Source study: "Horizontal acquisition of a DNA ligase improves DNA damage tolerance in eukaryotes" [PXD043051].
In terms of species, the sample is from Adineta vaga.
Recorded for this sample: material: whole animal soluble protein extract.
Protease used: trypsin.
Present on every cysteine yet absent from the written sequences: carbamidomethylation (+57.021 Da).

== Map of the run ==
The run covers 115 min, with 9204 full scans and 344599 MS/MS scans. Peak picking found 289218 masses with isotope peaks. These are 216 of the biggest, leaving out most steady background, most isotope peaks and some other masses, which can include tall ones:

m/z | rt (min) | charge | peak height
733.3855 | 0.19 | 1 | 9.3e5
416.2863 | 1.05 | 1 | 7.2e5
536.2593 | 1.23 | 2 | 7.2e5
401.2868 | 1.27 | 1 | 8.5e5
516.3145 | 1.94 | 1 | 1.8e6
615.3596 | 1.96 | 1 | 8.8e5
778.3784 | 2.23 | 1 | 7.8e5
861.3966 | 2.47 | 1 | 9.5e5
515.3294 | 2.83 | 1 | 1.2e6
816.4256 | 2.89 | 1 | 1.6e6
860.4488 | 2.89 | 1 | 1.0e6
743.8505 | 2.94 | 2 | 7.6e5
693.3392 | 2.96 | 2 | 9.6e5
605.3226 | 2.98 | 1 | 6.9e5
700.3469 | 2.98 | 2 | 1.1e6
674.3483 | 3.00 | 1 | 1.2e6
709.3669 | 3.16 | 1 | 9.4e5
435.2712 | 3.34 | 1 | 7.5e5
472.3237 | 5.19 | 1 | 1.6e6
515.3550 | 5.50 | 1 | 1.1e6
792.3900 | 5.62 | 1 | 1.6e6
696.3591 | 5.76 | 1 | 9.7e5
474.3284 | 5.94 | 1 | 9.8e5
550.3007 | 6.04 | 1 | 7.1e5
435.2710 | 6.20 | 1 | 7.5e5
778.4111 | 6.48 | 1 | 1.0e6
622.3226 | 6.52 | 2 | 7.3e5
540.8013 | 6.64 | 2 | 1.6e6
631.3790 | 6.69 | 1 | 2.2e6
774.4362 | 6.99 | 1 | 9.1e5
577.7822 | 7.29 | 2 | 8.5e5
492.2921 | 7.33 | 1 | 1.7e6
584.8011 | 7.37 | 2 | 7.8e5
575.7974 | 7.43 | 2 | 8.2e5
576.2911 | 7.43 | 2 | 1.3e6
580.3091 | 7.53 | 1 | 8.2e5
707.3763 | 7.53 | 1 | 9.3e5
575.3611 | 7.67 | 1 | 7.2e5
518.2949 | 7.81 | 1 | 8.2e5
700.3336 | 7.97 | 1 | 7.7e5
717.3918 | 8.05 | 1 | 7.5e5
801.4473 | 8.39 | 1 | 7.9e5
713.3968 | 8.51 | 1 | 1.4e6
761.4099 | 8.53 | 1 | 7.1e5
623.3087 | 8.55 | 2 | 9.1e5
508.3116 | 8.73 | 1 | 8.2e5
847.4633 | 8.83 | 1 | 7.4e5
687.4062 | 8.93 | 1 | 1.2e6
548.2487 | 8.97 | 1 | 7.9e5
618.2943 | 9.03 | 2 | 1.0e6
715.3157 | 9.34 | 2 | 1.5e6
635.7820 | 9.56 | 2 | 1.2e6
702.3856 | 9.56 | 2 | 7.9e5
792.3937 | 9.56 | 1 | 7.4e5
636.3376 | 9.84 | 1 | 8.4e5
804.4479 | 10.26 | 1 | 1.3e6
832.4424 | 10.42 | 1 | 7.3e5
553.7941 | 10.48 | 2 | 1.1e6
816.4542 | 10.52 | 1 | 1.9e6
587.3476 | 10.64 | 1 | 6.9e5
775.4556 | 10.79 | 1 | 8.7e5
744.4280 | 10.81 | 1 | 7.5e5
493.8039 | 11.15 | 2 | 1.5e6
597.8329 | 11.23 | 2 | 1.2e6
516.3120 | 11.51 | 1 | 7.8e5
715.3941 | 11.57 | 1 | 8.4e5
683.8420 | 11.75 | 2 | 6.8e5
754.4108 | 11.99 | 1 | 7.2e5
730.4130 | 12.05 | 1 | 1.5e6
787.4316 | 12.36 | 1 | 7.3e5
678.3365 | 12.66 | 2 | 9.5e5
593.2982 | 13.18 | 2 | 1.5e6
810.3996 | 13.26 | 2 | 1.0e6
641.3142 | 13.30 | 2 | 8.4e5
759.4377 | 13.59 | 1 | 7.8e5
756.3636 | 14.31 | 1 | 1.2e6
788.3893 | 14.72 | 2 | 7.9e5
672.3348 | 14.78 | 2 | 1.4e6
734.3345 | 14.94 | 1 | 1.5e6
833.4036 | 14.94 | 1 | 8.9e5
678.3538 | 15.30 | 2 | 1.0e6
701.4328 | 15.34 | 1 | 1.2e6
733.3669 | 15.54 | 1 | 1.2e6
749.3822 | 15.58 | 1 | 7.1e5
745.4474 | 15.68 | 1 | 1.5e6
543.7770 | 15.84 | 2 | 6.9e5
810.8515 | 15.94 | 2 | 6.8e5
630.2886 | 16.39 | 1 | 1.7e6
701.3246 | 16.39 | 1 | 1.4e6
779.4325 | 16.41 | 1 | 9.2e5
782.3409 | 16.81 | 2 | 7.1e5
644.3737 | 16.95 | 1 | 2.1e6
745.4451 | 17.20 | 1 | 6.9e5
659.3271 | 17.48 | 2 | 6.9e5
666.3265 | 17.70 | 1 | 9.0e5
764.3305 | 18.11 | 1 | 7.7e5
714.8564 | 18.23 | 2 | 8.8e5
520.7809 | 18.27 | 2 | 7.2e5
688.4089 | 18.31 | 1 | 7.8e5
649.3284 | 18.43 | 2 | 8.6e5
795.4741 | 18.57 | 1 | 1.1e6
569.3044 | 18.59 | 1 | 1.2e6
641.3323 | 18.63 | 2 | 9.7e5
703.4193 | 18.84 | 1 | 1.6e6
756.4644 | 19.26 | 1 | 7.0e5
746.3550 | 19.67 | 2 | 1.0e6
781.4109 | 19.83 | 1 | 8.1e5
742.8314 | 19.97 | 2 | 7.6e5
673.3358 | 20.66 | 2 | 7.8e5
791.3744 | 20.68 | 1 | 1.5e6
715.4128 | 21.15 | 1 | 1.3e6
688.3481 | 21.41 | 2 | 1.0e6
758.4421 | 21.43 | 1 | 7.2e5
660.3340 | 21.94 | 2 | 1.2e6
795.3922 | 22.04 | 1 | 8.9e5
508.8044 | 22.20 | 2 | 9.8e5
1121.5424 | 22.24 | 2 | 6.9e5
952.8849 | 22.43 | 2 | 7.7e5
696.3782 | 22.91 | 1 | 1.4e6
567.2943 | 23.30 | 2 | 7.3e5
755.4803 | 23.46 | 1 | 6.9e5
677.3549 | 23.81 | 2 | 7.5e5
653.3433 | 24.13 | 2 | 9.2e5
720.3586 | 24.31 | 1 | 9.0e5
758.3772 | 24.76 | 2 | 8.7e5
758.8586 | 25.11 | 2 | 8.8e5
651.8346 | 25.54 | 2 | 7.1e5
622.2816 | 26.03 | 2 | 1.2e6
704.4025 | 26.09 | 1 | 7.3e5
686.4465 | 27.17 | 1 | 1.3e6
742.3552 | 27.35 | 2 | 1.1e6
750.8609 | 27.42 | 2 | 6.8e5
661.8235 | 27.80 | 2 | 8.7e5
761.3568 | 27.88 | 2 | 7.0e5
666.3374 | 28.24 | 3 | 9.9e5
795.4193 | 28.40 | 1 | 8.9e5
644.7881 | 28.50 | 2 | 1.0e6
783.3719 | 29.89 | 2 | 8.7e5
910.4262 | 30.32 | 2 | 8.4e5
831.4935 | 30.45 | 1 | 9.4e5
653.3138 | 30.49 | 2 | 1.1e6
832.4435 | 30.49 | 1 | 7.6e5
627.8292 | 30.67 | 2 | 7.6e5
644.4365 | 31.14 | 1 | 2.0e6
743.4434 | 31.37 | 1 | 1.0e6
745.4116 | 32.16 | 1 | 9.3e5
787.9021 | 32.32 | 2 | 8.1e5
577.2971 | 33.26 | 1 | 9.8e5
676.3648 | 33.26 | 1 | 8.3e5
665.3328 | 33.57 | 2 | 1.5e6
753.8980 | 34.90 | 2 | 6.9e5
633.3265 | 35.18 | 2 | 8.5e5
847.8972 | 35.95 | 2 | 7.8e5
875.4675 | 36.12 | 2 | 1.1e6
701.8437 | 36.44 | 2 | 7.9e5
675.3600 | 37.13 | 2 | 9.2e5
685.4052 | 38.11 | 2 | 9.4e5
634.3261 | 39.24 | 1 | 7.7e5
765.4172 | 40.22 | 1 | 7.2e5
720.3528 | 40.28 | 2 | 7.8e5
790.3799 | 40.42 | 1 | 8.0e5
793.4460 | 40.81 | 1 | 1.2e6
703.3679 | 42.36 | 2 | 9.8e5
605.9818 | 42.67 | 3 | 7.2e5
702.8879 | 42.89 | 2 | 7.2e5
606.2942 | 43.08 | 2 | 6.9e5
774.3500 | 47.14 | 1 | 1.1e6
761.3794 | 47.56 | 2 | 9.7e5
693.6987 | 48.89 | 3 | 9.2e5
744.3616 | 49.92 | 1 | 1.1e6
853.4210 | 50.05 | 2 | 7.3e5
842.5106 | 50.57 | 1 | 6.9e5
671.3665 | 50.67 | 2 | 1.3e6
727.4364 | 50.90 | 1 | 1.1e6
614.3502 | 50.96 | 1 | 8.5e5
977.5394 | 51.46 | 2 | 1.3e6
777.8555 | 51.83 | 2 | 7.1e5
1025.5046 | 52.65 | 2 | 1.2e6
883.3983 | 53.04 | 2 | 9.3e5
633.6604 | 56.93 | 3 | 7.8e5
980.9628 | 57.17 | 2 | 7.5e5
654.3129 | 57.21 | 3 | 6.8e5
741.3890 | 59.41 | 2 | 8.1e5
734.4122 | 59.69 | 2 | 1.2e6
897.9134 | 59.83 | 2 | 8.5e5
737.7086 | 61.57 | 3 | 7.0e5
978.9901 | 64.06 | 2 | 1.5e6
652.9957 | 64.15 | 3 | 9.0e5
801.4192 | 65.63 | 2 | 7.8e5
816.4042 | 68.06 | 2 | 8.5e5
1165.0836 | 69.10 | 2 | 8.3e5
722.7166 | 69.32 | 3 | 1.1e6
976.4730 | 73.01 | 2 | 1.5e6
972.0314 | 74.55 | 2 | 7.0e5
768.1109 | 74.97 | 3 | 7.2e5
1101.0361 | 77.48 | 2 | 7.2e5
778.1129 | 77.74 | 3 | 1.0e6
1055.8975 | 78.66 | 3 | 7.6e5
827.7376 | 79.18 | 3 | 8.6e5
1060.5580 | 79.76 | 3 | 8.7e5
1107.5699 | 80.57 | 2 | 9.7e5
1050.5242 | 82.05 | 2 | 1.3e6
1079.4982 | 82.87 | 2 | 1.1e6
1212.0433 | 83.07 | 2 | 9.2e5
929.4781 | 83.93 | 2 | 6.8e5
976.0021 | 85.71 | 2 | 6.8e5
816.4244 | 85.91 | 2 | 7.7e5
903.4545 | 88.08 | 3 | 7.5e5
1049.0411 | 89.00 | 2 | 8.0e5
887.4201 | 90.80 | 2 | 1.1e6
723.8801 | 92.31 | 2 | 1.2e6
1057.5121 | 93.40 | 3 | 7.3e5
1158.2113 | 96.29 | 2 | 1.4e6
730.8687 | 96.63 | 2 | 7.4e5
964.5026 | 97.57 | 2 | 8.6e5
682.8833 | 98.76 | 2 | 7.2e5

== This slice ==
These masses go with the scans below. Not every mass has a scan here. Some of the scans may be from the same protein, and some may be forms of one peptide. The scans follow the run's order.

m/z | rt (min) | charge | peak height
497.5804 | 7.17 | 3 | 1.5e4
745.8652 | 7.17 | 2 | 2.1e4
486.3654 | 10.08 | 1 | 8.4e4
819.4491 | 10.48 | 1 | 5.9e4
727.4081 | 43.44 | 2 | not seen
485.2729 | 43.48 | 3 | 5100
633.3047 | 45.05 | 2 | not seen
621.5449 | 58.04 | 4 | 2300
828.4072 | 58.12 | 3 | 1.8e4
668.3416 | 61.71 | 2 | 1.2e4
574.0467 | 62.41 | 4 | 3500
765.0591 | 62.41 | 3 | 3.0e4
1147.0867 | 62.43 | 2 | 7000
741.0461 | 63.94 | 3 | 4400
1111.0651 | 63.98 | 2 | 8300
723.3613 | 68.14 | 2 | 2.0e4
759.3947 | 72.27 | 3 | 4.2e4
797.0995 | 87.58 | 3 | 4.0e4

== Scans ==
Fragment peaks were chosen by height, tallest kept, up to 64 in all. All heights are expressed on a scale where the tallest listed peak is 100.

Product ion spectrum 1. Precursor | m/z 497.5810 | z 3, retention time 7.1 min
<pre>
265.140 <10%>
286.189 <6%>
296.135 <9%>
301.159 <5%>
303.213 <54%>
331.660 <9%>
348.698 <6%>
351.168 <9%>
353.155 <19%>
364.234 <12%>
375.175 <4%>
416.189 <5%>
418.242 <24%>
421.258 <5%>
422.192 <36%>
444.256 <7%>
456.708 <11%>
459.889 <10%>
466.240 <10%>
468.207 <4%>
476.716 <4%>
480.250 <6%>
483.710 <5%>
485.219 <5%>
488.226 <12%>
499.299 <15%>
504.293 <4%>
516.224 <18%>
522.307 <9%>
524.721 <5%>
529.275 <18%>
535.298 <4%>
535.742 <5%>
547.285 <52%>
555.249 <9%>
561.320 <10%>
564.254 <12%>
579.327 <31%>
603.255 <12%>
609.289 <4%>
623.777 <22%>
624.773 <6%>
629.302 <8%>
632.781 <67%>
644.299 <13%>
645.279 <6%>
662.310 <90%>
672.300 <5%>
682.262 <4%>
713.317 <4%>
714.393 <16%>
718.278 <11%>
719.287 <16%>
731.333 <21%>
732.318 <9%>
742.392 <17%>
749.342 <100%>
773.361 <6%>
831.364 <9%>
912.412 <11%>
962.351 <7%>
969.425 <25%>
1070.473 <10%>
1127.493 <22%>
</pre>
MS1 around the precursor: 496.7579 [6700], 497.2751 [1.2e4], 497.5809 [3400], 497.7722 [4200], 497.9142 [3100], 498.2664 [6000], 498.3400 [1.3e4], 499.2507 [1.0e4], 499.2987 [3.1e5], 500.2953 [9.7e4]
Peak identities: nothing assigned
Candidate: unassigned

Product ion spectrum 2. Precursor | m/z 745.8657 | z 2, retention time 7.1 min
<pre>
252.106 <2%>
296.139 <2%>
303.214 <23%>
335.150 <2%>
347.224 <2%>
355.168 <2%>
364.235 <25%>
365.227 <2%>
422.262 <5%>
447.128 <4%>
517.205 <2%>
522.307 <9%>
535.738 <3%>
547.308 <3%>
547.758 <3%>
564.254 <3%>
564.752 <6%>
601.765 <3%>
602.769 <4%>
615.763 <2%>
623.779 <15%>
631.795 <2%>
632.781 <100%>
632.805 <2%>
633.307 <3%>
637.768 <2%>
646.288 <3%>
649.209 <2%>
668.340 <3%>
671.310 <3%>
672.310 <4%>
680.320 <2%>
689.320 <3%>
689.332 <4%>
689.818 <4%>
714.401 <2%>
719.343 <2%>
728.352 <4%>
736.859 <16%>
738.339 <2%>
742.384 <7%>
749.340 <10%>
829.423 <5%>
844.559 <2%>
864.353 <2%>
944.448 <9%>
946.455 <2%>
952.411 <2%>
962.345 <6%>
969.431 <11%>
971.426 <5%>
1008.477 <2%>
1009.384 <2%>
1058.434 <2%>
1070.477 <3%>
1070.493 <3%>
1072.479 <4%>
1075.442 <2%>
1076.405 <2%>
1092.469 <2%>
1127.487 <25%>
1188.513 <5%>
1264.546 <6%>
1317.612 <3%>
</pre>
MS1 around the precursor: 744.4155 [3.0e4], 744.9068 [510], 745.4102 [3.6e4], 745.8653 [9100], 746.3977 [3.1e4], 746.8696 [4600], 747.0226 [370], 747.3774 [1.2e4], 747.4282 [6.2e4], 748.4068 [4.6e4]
Peak identities: nothing assigned
Candidate: unknown

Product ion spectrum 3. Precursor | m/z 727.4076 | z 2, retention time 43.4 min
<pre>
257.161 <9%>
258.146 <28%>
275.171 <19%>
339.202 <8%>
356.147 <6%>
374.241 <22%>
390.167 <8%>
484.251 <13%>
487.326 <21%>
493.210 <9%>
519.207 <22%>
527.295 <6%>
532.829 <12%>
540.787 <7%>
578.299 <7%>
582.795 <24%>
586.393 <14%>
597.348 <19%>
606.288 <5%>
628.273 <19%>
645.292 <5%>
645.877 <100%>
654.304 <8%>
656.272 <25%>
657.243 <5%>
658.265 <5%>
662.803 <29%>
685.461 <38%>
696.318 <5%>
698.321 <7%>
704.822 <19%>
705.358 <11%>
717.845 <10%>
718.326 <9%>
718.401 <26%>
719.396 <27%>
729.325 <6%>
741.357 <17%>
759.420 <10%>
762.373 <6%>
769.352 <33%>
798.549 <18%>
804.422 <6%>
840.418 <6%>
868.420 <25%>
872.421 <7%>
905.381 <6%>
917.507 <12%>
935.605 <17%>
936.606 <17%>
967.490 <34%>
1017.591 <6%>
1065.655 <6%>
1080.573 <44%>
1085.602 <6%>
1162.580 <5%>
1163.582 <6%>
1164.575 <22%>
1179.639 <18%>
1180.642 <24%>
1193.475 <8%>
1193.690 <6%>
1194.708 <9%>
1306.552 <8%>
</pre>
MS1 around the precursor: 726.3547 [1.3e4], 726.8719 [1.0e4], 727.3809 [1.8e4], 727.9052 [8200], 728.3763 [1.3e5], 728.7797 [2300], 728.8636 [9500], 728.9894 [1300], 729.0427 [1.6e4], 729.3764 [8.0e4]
Peak identities: 275.171 = y2+, 374.241 = y3+, 487.326 = y4+, 586.393 = y5+, 685.461 = y6+, 798.549 = y7+, 935.605 = y8+, 532.829 = y9++, 1193.690 = y10+, 597.348 = y10++, 645.877 = y11++, 390.167 = b3+, 519.207 = b4+, 656.272 = b5+, 769.352 = b6+, 868.420 = b7+, 967.490 = b8+, 484.251 = b8++, 1080.573 = b9+, 540.787 = b9++, 1179.639 = b10+, 257.161 = y2-H2O+, 258.146 = y2-NH3+, 628.273 = a5+, 741.357 = a6+, 718.401 = p-H2O++, 356.147 = internal PEE, 606.288 = internal PEEHL, 705.358 = internal PEEHLV, 936.606 = y8+ M+1, 1180.642 = b10+ M+1
Candidate: YPEEHLVVIVQK 0.99

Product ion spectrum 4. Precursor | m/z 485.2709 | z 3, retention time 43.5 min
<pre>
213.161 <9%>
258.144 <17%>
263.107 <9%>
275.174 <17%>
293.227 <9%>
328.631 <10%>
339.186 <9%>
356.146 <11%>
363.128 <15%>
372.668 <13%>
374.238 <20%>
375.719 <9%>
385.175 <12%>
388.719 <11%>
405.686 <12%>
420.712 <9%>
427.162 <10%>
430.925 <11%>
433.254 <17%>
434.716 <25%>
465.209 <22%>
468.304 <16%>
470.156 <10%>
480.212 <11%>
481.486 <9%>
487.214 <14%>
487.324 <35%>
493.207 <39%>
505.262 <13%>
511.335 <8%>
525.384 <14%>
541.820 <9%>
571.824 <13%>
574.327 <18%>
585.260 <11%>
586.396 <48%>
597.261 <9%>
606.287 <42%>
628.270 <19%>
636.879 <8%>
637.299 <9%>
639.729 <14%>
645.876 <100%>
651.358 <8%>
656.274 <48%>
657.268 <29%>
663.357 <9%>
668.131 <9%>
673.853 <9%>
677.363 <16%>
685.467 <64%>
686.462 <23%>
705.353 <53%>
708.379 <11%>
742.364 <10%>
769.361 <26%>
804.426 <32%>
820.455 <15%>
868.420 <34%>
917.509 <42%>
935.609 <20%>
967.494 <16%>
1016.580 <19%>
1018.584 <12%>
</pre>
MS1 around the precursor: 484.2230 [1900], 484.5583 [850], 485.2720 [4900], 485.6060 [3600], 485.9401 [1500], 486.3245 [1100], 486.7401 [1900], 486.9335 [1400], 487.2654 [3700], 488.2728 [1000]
Same neutral mass as scan 3, in a different charge state and at about the same time. Recurring here: scan 3's b8+, y2+, y3+, y4+, y5+, y6+, y8+ and y11++.
Peak identities: 275.174 = y2+, 374.238 = y3+, 487.324 = y4+, 586.396 = y5+, 685.467 = y6+, 935.609 = y8+, 468.304 = y8++, 645.876 = y11++, 656.274 = b5+, 328.631 = b5++, 769.361 = b6+, 385.175 = b6++, 868.420 = b7+, 434.716 = b7++, 967.494 = b8+, 258.144 = y2-NH3+, 636.879 = y11-H2O++, 213.161 = internal LV, 356.146 = internal PEE, 493.207 = internal PEEH, 606.287 = internal PEEHL
Candidate: YPEEHLVVIVQK 0.99

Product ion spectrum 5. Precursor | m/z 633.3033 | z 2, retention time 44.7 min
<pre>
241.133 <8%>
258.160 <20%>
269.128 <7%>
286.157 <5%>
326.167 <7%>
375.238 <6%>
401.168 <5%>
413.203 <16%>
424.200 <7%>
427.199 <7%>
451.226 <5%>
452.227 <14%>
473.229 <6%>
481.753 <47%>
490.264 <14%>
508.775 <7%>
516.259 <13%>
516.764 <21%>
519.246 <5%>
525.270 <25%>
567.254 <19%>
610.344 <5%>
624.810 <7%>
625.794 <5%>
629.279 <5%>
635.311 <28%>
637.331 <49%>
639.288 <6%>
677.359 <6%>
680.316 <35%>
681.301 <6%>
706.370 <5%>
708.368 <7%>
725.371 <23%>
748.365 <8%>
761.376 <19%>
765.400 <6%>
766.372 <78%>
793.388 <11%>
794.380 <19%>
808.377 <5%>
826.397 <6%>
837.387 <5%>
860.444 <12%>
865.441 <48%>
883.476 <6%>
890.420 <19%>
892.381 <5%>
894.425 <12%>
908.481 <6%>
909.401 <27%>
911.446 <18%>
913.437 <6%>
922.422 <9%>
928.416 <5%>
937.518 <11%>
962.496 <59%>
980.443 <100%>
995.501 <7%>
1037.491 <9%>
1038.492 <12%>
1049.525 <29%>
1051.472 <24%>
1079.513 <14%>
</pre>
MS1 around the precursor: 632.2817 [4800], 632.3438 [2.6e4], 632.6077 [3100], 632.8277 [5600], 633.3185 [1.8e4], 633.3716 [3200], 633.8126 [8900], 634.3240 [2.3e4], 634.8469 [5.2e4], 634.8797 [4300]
Peak identities: 375.238 = y3+, 490.264 = y4+, 637.331 = y5+, 766.372 = y6+, 865.441 = y7+, 962.496 = y8+, 481.753 = y8++, 1049.525 = y9+, 525.270 = y9++, 401.168 = b4+, 629.279 = b6+, 473.229 = y4-NH3+, 748.365 = y6-H2O+, 516.259 = y9-H2O++, 413.203 = internal ESPV
Candidate: SESPVEFDSIR 0.99

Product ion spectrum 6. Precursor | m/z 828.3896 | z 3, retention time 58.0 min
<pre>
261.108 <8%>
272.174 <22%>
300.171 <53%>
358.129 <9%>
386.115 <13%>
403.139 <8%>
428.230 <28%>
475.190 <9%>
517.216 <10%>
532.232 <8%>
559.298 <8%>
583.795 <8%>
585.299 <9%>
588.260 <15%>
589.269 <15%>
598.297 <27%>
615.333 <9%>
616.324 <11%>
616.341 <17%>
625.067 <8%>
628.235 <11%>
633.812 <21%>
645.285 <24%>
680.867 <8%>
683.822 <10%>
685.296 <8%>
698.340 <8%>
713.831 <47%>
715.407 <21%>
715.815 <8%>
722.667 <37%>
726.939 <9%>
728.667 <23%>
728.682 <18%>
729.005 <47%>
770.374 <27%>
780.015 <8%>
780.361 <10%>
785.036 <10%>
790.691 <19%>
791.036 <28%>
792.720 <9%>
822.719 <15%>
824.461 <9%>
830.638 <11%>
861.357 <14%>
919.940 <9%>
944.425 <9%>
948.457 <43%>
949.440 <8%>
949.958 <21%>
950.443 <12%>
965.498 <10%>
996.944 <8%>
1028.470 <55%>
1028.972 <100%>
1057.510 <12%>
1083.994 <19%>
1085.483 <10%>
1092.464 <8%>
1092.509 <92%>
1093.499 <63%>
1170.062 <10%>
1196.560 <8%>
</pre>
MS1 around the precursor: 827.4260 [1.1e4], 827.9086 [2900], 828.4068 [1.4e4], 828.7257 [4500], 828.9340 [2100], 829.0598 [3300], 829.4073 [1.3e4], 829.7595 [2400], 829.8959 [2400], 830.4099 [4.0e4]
Peak identities: 615.333 = y5+, 598.297 = y10++, 633.812 = y11++, 713.831 = y12++, 770.374 = y13++, 919.940 = y16++, 948.457 = y17++, 1028.470 = y18++, 1092.509 = y19++, 728.667 = y19+++, 790.691 = y20+++, 300.171 = b2+, 428.230 = b3+, 588.260 = b4+, 645.285 = b5+, 944.425 = b8+, 1057.510 = b9+, 1083.994 = y19-NH3++, 272.174 = a2+, 822.719 = p-NH3+++, 403.139 = internal QCGG, 729.005 = y19+++ M+1, 1028.972 = y18++ M+1
Candidate: LWQCGGELLCAPCSHVGHVFR 0.90

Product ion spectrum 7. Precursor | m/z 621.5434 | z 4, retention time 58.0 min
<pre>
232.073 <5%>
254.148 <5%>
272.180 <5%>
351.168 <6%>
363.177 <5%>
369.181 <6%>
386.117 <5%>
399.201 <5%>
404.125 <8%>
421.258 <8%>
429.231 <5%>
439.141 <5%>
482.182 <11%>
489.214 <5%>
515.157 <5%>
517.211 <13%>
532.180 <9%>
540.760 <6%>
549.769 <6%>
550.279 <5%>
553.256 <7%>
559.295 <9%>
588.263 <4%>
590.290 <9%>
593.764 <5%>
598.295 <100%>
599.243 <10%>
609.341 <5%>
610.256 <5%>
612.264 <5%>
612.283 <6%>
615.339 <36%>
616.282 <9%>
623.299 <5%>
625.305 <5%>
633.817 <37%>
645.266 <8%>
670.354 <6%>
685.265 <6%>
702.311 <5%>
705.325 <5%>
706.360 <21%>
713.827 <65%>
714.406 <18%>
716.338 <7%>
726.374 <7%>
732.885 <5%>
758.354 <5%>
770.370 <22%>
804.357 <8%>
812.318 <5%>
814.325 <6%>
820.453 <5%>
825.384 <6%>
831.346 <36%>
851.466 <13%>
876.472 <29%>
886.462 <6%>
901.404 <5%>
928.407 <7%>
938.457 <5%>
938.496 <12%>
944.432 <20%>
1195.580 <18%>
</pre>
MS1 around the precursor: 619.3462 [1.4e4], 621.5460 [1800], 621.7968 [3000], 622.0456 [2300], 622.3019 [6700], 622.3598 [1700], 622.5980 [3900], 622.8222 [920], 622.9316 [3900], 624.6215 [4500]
The same neutral mass as scan 6, in a different charge state and at about the same time. The peaks in common include scan 6's b4+, b8+, y5+, y10++, y11++, y12++ and y13++.
Peak identities: 421.258 = y3+, 615.339 = y5+, 714.406 = y6+, 851.466 = y7+, 938.496 = y8+, 549.769 = y9++, 1195.580 = y10+, 598.295 = y10++, 399.201 = y10+++, 633.817 = y11++, 713.827 = y12++, 770.370 = y13++, 588.263 = b4+, 702.311 = b6+, 831.346 = b7+, 944.432 = b8+, 540.760 = y9-H2O++, 625.305 = y11-NH3++, 814.325 = b7-NH3+, 272.180 = a2+, 404.125 = internal CGGE, 482.182 = internal PCSH
Candidate: LWQCGGELLCAPCSHVGHVFR 0.99

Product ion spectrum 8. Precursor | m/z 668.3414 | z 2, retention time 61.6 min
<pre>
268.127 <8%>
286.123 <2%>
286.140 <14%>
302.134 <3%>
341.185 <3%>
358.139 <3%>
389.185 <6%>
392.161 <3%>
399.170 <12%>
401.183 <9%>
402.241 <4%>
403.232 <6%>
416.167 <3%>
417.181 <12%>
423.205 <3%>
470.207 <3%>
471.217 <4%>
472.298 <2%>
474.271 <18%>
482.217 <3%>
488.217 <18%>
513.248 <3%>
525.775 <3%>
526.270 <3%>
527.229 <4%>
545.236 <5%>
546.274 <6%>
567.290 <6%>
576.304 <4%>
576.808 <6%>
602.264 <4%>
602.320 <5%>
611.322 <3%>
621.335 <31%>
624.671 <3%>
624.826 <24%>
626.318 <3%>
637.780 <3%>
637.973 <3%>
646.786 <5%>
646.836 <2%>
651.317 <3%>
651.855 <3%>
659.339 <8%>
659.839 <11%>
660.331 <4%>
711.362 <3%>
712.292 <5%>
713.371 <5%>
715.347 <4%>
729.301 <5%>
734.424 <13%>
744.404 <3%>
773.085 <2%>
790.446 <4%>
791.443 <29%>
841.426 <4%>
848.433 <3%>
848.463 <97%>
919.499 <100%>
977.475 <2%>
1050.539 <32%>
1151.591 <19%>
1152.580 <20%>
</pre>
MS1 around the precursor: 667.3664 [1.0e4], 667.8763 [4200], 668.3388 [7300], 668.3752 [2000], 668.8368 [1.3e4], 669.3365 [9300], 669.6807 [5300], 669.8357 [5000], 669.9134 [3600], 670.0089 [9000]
Peak identities: 403.232 = y3+, 474.271 = y4+, 621.335 = y5+, 734.424 = y6+, 791.443 = y7+, 848.463 = y8+, 919.499 = y9+, 1050.539 = y10+, 525.775 = y10++, 1151.591 = y11+, 576.304 = y11++, 624.826 = y12++, 286.140 = b3+, 417.181 = b4+, 488.217 = b5+, 545.236 = b6+, 602.264 = b7+, 715.347 = b8+, 567.290 = y11-H2O++, 268.127 = b3-H2O+, 399.170 = b4-H2O+, 470.207 = b5-H2O+, 527.229 = b6-H2O+, 389.185 = a4+, 659.339 = p-H2O++, 659.839 = p-NH3++
Candidate: SPTMAGGLFAIDR 0.99

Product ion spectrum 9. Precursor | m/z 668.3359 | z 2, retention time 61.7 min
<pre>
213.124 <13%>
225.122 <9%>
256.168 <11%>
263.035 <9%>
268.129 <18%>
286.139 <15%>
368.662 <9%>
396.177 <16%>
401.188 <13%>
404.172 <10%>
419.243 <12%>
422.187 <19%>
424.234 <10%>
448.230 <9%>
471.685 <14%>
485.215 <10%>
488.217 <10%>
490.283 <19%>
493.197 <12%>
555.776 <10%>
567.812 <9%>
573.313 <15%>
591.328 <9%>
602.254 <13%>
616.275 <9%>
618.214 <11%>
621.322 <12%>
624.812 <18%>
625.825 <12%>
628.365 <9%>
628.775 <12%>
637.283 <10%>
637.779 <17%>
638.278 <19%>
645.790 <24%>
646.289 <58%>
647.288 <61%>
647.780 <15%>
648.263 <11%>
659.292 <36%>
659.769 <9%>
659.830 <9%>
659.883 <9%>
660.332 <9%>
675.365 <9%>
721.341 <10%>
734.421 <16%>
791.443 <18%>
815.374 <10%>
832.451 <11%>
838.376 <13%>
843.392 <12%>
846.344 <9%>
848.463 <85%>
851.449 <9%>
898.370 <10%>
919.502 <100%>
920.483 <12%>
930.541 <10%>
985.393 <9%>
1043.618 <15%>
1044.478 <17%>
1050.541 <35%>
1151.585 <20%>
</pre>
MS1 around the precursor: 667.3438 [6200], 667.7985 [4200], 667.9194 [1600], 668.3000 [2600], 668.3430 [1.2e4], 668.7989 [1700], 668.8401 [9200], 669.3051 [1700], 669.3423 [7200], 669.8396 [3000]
The same precursor as scan 8 and at about the same time. Recurring here: scan 8's b5+, b7+, y6+, y7+, y8+, y9+, y10+ and y11+.
Peak identities: 734.421 = y6+, 791.443 = y7+, 848.463 = y8+, 919.502 = y9+, 1050.541 = y10+, 1151.585 = y11+, 286.139 = b3+, 488.217 = b5+, 602.254 = b7+, 268.129 = b3-H2O+, 659.830 = p-NH3++, 401.188 = internal PTMA, 660.332 = p-NH3++ M+1
Candidate: SPTMAGGLFAIDR 0.90

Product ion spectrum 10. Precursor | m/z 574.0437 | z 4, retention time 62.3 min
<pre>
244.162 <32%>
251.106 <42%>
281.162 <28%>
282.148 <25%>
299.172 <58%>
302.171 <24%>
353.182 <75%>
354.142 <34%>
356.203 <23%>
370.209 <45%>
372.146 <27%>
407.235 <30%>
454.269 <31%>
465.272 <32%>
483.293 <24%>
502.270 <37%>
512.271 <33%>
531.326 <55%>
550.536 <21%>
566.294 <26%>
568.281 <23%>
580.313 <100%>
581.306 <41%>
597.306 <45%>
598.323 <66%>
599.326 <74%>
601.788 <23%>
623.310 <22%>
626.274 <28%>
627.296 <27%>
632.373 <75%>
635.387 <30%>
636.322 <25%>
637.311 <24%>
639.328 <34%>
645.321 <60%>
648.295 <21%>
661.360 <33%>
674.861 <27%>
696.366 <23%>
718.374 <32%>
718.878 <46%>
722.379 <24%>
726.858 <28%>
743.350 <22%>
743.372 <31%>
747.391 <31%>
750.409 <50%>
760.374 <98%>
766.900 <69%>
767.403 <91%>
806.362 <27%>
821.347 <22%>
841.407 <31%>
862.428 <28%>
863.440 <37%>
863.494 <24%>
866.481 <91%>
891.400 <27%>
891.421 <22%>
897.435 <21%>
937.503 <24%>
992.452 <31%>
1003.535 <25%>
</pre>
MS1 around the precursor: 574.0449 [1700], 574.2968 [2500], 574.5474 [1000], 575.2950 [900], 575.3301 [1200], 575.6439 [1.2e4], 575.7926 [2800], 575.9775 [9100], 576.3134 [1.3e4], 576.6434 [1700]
Peak identities: 244.162 = y2+, 597.306 = y5+, 696.366 = y6+, 866.481 = y8+, 1003.535 = y9+, 502.270 = y9++, 674.861 = y12++, 718.374 = y13++, 766.900 = y14++, 722.379 = y20+++, 299.172 = b3+, 370.209 = b4+, 483.293 = b5+, 598.323 = b6+, 897.435 = y16-NH3++, 281.162 = b3-H2O+, 282.148 = b3-NH3+, 353.182 = b4-NH3+, 580.313 = b6-H2O+, 743.372 = b7-H2O+, 841.407 = b8-NH3+, 302.171 = internal SLT, 354.142 = internal THD, 718.878 = y13++ M+1, 767.403 = y14++ M+1
Candidate: QGIAIDYPSLTMHGIVTHDPK 0.99

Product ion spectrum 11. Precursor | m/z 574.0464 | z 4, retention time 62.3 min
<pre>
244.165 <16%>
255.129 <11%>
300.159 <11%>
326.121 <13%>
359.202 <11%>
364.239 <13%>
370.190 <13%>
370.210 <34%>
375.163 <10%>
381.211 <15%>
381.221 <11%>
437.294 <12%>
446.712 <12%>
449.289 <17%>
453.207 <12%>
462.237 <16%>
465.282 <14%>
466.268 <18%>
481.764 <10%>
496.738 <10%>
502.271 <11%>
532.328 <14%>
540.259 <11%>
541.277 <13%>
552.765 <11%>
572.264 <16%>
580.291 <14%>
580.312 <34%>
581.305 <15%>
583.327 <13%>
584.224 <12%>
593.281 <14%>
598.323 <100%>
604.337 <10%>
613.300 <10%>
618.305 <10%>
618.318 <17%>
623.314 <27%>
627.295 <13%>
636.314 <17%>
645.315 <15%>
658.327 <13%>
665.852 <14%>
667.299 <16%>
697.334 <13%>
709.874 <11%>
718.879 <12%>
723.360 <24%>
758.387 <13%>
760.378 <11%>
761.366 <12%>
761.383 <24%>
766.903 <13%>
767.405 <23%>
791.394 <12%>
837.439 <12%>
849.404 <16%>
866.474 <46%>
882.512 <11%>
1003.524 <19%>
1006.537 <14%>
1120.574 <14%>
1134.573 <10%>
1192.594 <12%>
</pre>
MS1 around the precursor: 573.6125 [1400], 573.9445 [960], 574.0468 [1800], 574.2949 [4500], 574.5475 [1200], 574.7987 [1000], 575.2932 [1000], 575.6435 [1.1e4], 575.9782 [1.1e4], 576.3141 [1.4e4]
The same precursor as scan 10 and at about the same time. Recurring here: that scan's b4+, b6+, y2+, y8+, y9+, y9++ and y14++.
Peak identities: 244.165 = y2+, 866.474 = y8+, 1003.524 = y9+, 502.271 = y9++, 1134.573 = y10+, 618.318 = y11++, 766.903 = y14++, 370.210 = b4+, 598.323 = b6+, 761.383 = b7+, 665.852 = y12-H2O++, 758.387 = y14-NH3++, 465.282 = b5-H2O+, 466.268 = b5-NH3+, 580.312 = b6-H2O+, 581.305 = b6-NH3+, 453.207 = internal VTHD, 767.405 = y14++ M+1
Candidate: QGIAIDYPSLTMHGIVTHDPK 0.90

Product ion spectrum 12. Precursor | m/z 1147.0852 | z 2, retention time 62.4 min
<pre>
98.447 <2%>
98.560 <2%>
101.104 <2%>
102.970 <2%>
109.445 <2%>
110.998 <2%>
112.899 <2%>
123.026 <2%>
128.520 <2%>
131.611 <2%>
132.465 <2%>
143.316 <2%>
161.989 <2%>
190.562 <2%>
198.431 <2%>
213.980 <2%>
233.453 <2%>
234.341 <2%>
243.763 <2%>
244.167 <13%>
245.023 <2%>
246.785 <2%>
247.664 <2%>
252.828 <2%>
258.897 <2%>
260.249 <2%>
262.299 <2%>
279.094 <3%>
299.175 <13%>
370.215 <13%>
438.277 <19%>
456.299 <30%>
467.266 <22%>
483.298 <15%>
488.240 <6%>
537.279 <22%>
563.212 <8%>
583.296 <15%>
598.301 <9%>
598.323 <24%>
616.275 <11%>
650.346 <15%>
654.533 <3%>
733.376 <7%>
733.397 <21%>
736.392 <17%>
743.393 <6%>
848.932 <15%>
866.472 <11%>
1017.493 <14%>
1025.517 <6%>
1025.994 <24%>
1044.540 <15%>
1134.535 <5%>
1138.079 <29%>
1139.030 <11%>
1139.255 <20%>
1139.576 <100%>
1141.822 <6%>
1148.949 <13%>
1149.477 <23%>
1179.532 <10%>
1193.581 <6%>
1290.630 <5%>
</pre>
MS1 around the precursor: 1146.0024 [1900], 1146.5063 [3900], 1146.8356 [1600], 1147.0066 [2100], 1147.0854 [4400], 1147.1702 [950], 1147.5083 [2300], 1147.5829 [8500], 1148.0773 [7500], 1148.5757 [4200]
The same neutral mass as scan 11, in a different charge state and at about the same time. The peaks in common include scan 11's b4+, b6+, y2+ and y8+.
Peak identities: 244.167 = y2+, 866.472 = y8+, 299.175 = b3+, 370.215 = b4+, 483.298 = b5+, 598.323 = b6+, 1290.630 = b12+, 848.932 = b16++, 1025.517 = b19++, 1138.079 = p-H2O++
Candidate: QGIAIDYPSLTMHGIVTHDPK 0.90

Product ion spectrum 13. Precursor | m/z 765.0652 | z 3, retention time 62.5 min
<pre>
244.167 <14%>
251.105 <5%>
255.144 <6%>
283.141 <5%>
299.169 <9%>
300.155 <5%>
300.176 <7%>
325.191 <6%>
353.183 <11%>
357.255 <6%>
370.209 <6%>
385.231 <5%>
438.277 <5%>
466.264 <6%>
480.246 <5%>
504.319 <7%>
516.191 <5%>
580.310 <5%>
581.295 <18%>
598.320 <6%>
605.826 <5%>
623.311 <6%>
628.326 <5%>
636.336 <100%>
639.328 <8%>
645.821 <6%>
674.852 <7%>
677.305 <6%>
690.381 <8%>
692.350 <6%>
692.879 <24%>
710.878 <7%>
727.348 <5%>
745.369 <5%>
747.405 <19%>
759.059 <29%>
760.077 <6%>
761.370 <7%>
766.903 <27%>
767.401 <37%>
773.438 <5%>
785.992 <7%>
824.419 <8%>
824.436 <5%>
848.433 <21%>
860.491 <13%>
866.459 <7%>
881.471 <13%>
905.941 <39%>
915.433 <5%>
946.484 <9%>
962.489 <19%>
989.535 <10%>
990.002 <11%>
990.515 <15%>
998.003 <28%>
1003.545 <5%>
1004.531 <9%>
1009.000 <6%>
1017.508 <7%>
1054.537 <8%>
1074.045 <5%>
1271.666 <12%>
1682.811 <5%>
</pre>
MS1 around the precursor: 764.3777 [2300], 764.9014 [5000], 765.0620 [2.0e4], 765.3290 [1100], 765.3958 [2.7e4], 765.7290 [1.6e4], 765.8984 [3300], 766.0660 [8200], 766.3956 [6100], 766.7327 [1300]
Same neutral mass as scan 11, at another charge and at about the same time. Shared peaks include scan 11's b4+, b6+, b7+, y2+, y8+, y9+ and y14++.
Peak identities: 244.167 = y2+, 866.459 = y8+, 1003.545 = y9+, 674.852 = y12++, 766.903 = y14++, 848.433 = y15++, 905.941 = y16++, 962.489 = y17++, 998.003 = y18++, 1054.537 = y19++, 299.169 = b3+, 370.209 = b4+, 598.320 = b6+, 761.370 = b7+, 1074.045 = b20++, 353.183 = b4-NH3+, 466.264 = b5-NH3+, 580.310 = b6-H2O+, 581.295 = b6-NH3+, 759.059 = p-H2O+++, 300.155 = internal AID, 767.401 = y14++ M+1
Candidate: QGIAIDYPSLTMHGIVTHDPK 0.99

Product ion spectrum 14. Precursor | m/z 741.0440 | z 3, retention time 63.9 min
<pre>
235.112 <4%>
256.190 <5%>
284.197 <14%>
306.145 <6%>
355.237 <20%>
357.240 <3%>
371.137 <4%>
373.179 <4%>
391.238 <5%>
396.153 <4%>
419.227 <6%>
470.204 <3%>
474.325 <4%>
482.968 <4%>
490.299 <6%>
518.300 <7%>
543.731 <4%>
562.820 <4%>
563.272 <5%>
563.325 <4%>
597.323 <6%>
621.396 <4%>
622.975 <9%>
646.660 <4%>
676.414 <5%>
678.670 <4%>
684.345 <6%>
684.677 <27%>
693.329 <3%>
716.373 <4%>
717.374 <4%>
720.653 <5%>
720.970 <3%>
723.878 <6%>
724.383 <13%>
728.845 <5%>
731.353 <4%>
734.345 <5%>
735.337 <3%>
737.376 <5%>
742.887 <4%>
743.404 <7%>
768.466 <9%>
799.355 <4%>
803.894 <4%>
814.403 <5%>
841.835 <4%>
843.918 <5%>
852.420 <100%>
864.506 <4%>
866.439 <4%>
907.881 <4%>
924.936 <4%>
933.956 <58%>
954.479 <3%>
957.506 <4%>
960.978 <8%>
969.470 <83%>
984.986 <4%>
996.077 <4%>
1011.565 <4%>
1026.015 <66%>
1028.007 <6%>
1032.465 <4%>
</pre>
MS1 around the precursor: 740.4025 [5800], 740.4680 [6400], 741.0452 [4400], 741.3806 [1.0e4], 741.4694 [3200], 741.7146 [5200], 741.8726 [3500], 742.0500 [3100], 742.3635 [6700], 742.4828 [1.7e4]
Peak identities: 474.325 = y4+, 621.396 = y5+, 768.466 = y6+, 723.878 = y13++, 803.894 = y14++, 852.420 = y15++, 933.956 = y16++, 1026.015 = y18++, 684.345 = y18+++, 284.197 = b3+, 355.237 = b4+, 518.300 = b5+, 969.470 = b9+, 843.918 = y15-NH3++, 924.936 = y16-H2O++, 490.299 = a5+
Candidate: AVIAYPCHGQGGNQFFLLTK 0.98

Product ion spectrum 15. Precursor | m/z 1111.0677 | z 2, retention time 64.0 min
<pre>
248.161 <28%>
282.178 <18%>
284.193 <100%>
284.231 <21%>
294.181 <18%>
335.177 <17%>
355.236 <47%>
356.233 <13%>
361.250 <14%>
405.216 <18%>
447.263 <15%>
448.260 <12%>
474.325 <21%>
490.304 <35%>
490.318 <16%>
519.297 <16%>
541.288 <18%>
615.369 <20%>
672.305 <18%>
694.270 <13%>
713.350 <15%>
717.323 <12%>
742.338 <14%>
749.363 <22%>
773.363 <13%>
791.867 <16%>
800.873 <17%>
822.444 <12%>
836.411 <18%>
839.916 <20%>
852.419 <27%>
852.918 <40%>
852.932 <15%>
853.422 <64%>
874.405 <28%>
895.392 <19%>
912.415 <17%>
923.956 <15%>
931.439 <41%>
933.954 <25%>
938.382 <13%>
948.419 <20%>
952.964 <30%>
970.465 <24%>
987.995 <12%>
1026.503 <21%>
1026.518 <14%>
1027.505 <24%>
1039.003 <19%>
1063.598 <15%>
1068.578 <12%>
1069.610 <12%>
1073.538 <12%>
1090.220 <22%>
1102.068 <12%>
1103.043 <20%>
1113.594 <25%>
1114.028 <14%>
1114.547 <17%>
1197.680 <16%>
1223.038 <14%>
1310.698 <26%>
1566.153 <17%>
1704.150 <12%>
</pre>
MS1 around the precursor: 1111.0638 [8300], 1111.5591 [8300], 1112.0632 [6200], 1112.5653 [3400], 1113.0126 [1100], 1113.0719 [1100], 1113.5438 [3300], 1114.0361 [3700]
Same neutral mass as scan 14, at another charge and at about the same time. The peaks in common include scan 14's b3+, b4+, y4+, y15++ and y16++.
Peak identities: 248.161 = y2+, 361.250 = y3+, 474.325 = y4+, 852.419 = y15++, 933.954 = y16++, 284.193 = b3+, 355.236 = b4+, 800.873 = b15++, 874.405 = b16++, 791.867 = b15-H2O++, 1102.068 = p-H2O++, 447.263 = internal VIAY, 852.918 = y15++ M+1, 853.422 = y15++ M+2
Candidate: AVIAYPCHGQGGNQFFLLTK 0.55

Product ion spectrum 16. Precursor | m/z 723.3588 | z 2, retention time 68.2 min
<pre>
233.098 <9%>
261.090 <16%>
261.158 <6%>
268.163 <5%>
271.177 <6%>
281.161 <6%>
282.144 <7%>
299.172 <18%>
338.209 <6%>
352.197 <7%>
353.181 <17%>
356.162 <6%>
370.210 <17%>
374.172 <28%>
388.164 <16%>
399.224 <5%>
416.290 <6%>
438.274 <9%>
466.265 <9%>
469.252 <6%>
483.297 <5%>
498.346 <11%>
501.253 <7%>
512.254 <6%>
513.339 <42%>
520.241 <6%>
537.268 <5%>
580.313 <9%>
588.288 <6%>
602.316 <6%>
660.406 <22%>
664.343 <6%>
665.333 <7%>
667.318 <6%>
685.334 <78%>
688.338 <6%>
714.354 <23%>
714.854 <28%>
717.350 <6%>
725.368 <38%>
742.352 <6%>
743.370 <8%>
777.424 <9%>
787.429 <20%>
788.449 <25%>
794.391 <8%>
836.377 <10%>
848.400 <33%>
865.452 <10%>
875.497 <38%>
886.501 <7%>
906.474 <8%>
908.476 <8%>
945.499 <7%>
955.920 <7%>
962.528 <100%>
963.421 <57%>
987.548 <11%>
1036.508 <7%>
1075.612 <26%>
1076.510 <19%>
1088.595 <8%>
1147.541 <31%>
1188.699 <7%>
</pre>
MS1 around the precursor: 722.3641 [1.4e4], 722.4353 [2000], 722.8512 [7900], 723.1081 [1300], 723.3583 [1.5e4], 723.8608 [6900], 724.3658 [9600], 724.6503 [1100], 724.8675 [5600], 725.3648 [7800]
Relative to scan 10, the neutral mass is about 847.44 Da lighter. Recurring here: that scan's b3+, b4+ and b5+.
Peak identities: 388.164 = y3+, 501.253 = y4+, 588.288 = y5+, 685.334 = y6+, 848.400 = y7+, 963.421 = y8+, 1076.510 = y9+, 1147.541 = y10+, 299.172 = b3+, 370.210 = b4+, 483.297 = b5+, 667.318 = y6-H2O+, 281.161 = b3-H2O+, 282.144 = b3-NH3+, 352.197 = b4-H2O+, 353.181 = b4-NH3+, 466.265 = b5-NH3+, 580.313 = b6-H2O+, 743.370 = b7-H2O+, 271.177 = a3+, 714.354 = p-H2O++, 714.854 = p-NH3++, 233.098 = internal TM, 399.224 = internal PSLT
Candidate: QGIAIDYPSLTMH 0.99

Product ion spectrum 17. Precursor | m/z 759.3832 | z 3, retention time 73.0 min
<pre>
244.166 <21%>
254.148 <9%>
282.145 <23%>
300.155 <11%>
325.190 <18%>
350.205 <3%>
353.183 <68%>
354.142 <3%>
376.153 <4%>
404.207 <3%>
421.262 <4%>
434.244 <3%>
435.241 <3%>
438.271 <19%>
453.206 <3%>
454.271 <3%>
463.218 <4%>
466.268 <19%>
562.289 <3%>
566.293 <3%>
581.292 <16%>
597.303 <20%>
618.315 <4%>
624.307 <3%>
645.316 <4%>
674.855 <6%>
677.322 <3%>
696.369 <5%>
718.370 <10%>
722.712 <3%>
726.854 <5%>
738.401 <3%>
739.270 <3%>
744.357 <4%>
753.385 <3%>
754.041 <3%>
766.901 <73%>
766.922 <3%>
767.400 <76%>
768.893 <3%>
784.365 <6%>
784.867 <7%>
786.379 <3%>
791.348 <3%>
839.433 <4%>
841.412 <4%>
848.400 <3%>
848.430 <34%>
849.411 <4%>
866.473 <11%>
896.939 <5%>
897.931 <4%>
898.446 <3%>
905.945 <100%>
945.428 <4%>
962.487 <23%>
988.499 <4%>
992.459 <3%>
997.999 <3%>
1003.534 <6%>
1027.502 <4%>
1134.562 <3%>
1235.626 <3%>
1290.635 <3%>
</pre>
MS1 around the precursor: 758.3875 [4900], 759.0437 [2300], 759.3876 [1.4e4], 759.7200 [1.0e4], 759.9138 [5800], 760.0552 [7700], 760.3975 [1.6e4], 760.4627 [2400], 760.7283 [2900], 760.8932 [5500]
Against scan 10, the neutral mass is about 17.02 Da lighter. Recurring here: that scan's y2+, y5+, y6+, y8+, y9+, y12++, y13++ and y14++. Moved by the same mass: scan 10's b4+ to 353.183, b5+ to 466.268, b6+ to 581.292.
Peak identities: 244.166 = y2+, 597.303 = y5+, 696.369 = y6+, 866.473 = y8+, 1003.534 = y9+, 1134.562 = y10+, 1235.626 = y11+, 618.315 = y11++, 674.855 = y12++, 718.370 = y13++, 766.901 = y14++, 848.430 = y15++, 905.945 = y16++, 962.487 = y17++, 997.999 = y18++, 282.145 = b3+, 353.183 = b4+, 466.268 = b5+, 581.292 = b6+, 744.357 = b7+, 841.412 = b8+, 839.433 = y15-H2O++, 896.939 = y16-H2O++, 254.148 = a3+, 438.271 = a5+, 753.385 = p-H2O+++, 300.155 = internal AID, 354.142 = internal THD, 376.153 = internal DYP, 463.218 = internal AIDY, 767.400 = y14++ M+1
Candidate: [Gln->pyro-Glu]-QGIAIDYPSLTMHGIVTHDPK 0.99

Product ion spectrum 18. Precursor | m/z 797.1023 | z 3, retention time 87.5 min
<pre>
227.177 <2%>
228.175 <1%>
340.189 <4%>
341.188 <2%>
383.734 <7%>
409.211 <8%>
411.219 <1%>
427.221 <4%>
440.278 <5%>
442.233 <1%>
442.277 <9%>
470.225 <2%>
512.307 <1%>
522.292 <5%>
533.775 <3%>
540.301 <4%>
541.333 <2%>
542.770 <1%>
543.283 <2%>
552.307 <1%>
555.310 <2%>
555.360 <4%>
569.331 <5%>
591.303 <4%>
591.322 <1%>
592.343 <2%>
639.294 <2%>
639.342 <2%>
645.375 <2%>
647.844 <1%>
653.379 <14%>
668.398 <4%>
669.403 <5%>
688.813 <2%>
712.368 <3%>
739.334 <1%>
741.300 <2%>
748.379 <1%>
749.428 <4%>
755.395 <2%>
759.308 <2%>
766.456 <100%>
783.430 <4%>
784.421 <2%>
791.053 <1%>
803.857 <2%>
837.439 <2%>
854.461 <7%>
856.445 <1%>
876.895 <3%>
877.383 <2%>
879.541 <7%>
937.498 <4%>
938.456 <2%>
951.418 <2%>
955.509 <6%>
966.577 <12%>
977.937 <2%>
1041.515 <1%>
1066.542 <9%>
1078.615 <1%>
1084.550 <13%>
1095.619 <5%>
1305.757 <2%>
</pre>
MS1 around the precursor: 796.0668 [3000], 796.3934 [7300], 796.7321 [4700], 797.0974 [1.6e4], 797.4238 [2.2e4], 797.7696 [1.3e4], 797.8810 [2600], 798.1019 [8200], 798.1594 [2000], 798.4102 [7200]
Peak identities: nothing assigned
Candidate: unassigned

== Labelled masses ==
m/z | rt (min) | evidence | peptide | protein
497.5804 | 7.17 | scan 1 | unlabelled | -
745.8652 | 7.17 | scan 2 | unlabelled | -
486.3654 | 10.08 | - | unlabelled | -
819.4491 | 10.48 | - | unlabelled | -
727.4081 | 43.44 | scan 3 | YPEEHLVVIVQK | a variant or close relative of Methylosome subunit pICln (A0A814F8A0)
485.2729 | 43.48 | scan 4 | YPEEHLVVIVQK | a variant or close relative of Methylosome subunit pICln (A0A814F8A0)
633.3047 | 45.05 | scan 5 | SESPVEFDSIR | Methylosome subunit pICln (A0A814F8A0)
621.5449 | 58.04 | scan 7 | LWQCGGELLCAPCSHVGHVFR | Polypeptide N-acetylgalactosaminyltransferase (A0A814CDY0)
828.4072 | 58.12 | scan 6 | LWQCGGELLCAPCSHVGHVFR | Polypeptide N-acetylgalactosaminyltransferase (A0A814CDY0)
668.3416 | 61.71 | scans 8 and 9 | SPTMAGGLFAIDR | Polypeptide N-acetylgalactosaminyltransferase (A0A814CDY0)
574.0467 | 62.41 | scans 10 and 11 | QGIAIDYPSLTMHGIVTHDPK | Methylosome subunit pICln (A0A814F8A0)
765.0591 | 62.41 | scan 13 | QGIAIDYPSLTMHGIVTHDPK | Methylosome subunit pICln (A0A814F8A0)
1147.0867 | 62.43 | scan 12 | QGIAIDYPSLTMHGIVTHDPK | Methylosome subunit pICln (A0A814F8A0)
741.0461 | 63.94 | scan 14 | AVIAYPCHGQGGNQFFLLTK | Polypeptide N-acetylgalactosaminyltransferase (A0A814CDY0)
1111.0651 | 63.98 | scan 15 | AVIAYPCHGQGGNQFFLLTK (uncertain) | Polypeptide N-acetylgalactosaminyltransferase (A0A814CDY0), if the peptide is right
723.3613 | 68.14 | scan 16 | QGIAIDYPSLTMH | Methylosome subunit pICln (A0A814F8A0)
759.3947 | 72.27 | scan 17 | [Gln->pyro-Glu]-QGIAIDYPSLTMHGIVTHDPK | Methylosome subunit pICln (A0A814F8A0)
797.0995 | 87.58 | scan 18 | unlabelled | -

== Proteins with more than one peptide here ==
- Scans 3, 4, 5, 10, 11, 12, 13, 16 and 17: 4 peptides of Methylosome subunit pICln (EDS130_LOCUS13640, A0A814F8A0, Adineta ricciae) or of its close relatives.
- Scans 6, 7, 8, 9 and 14: 3 peptides of Polypeptide N-acetylgalactosaminyltransferase (EDS130_LOCUS11830, A0A814CDY0, Adineta ricciae). These scans cover residues 353-365, 392-412 and 518-537 of its 627 residues. Scan 15 may belong here too.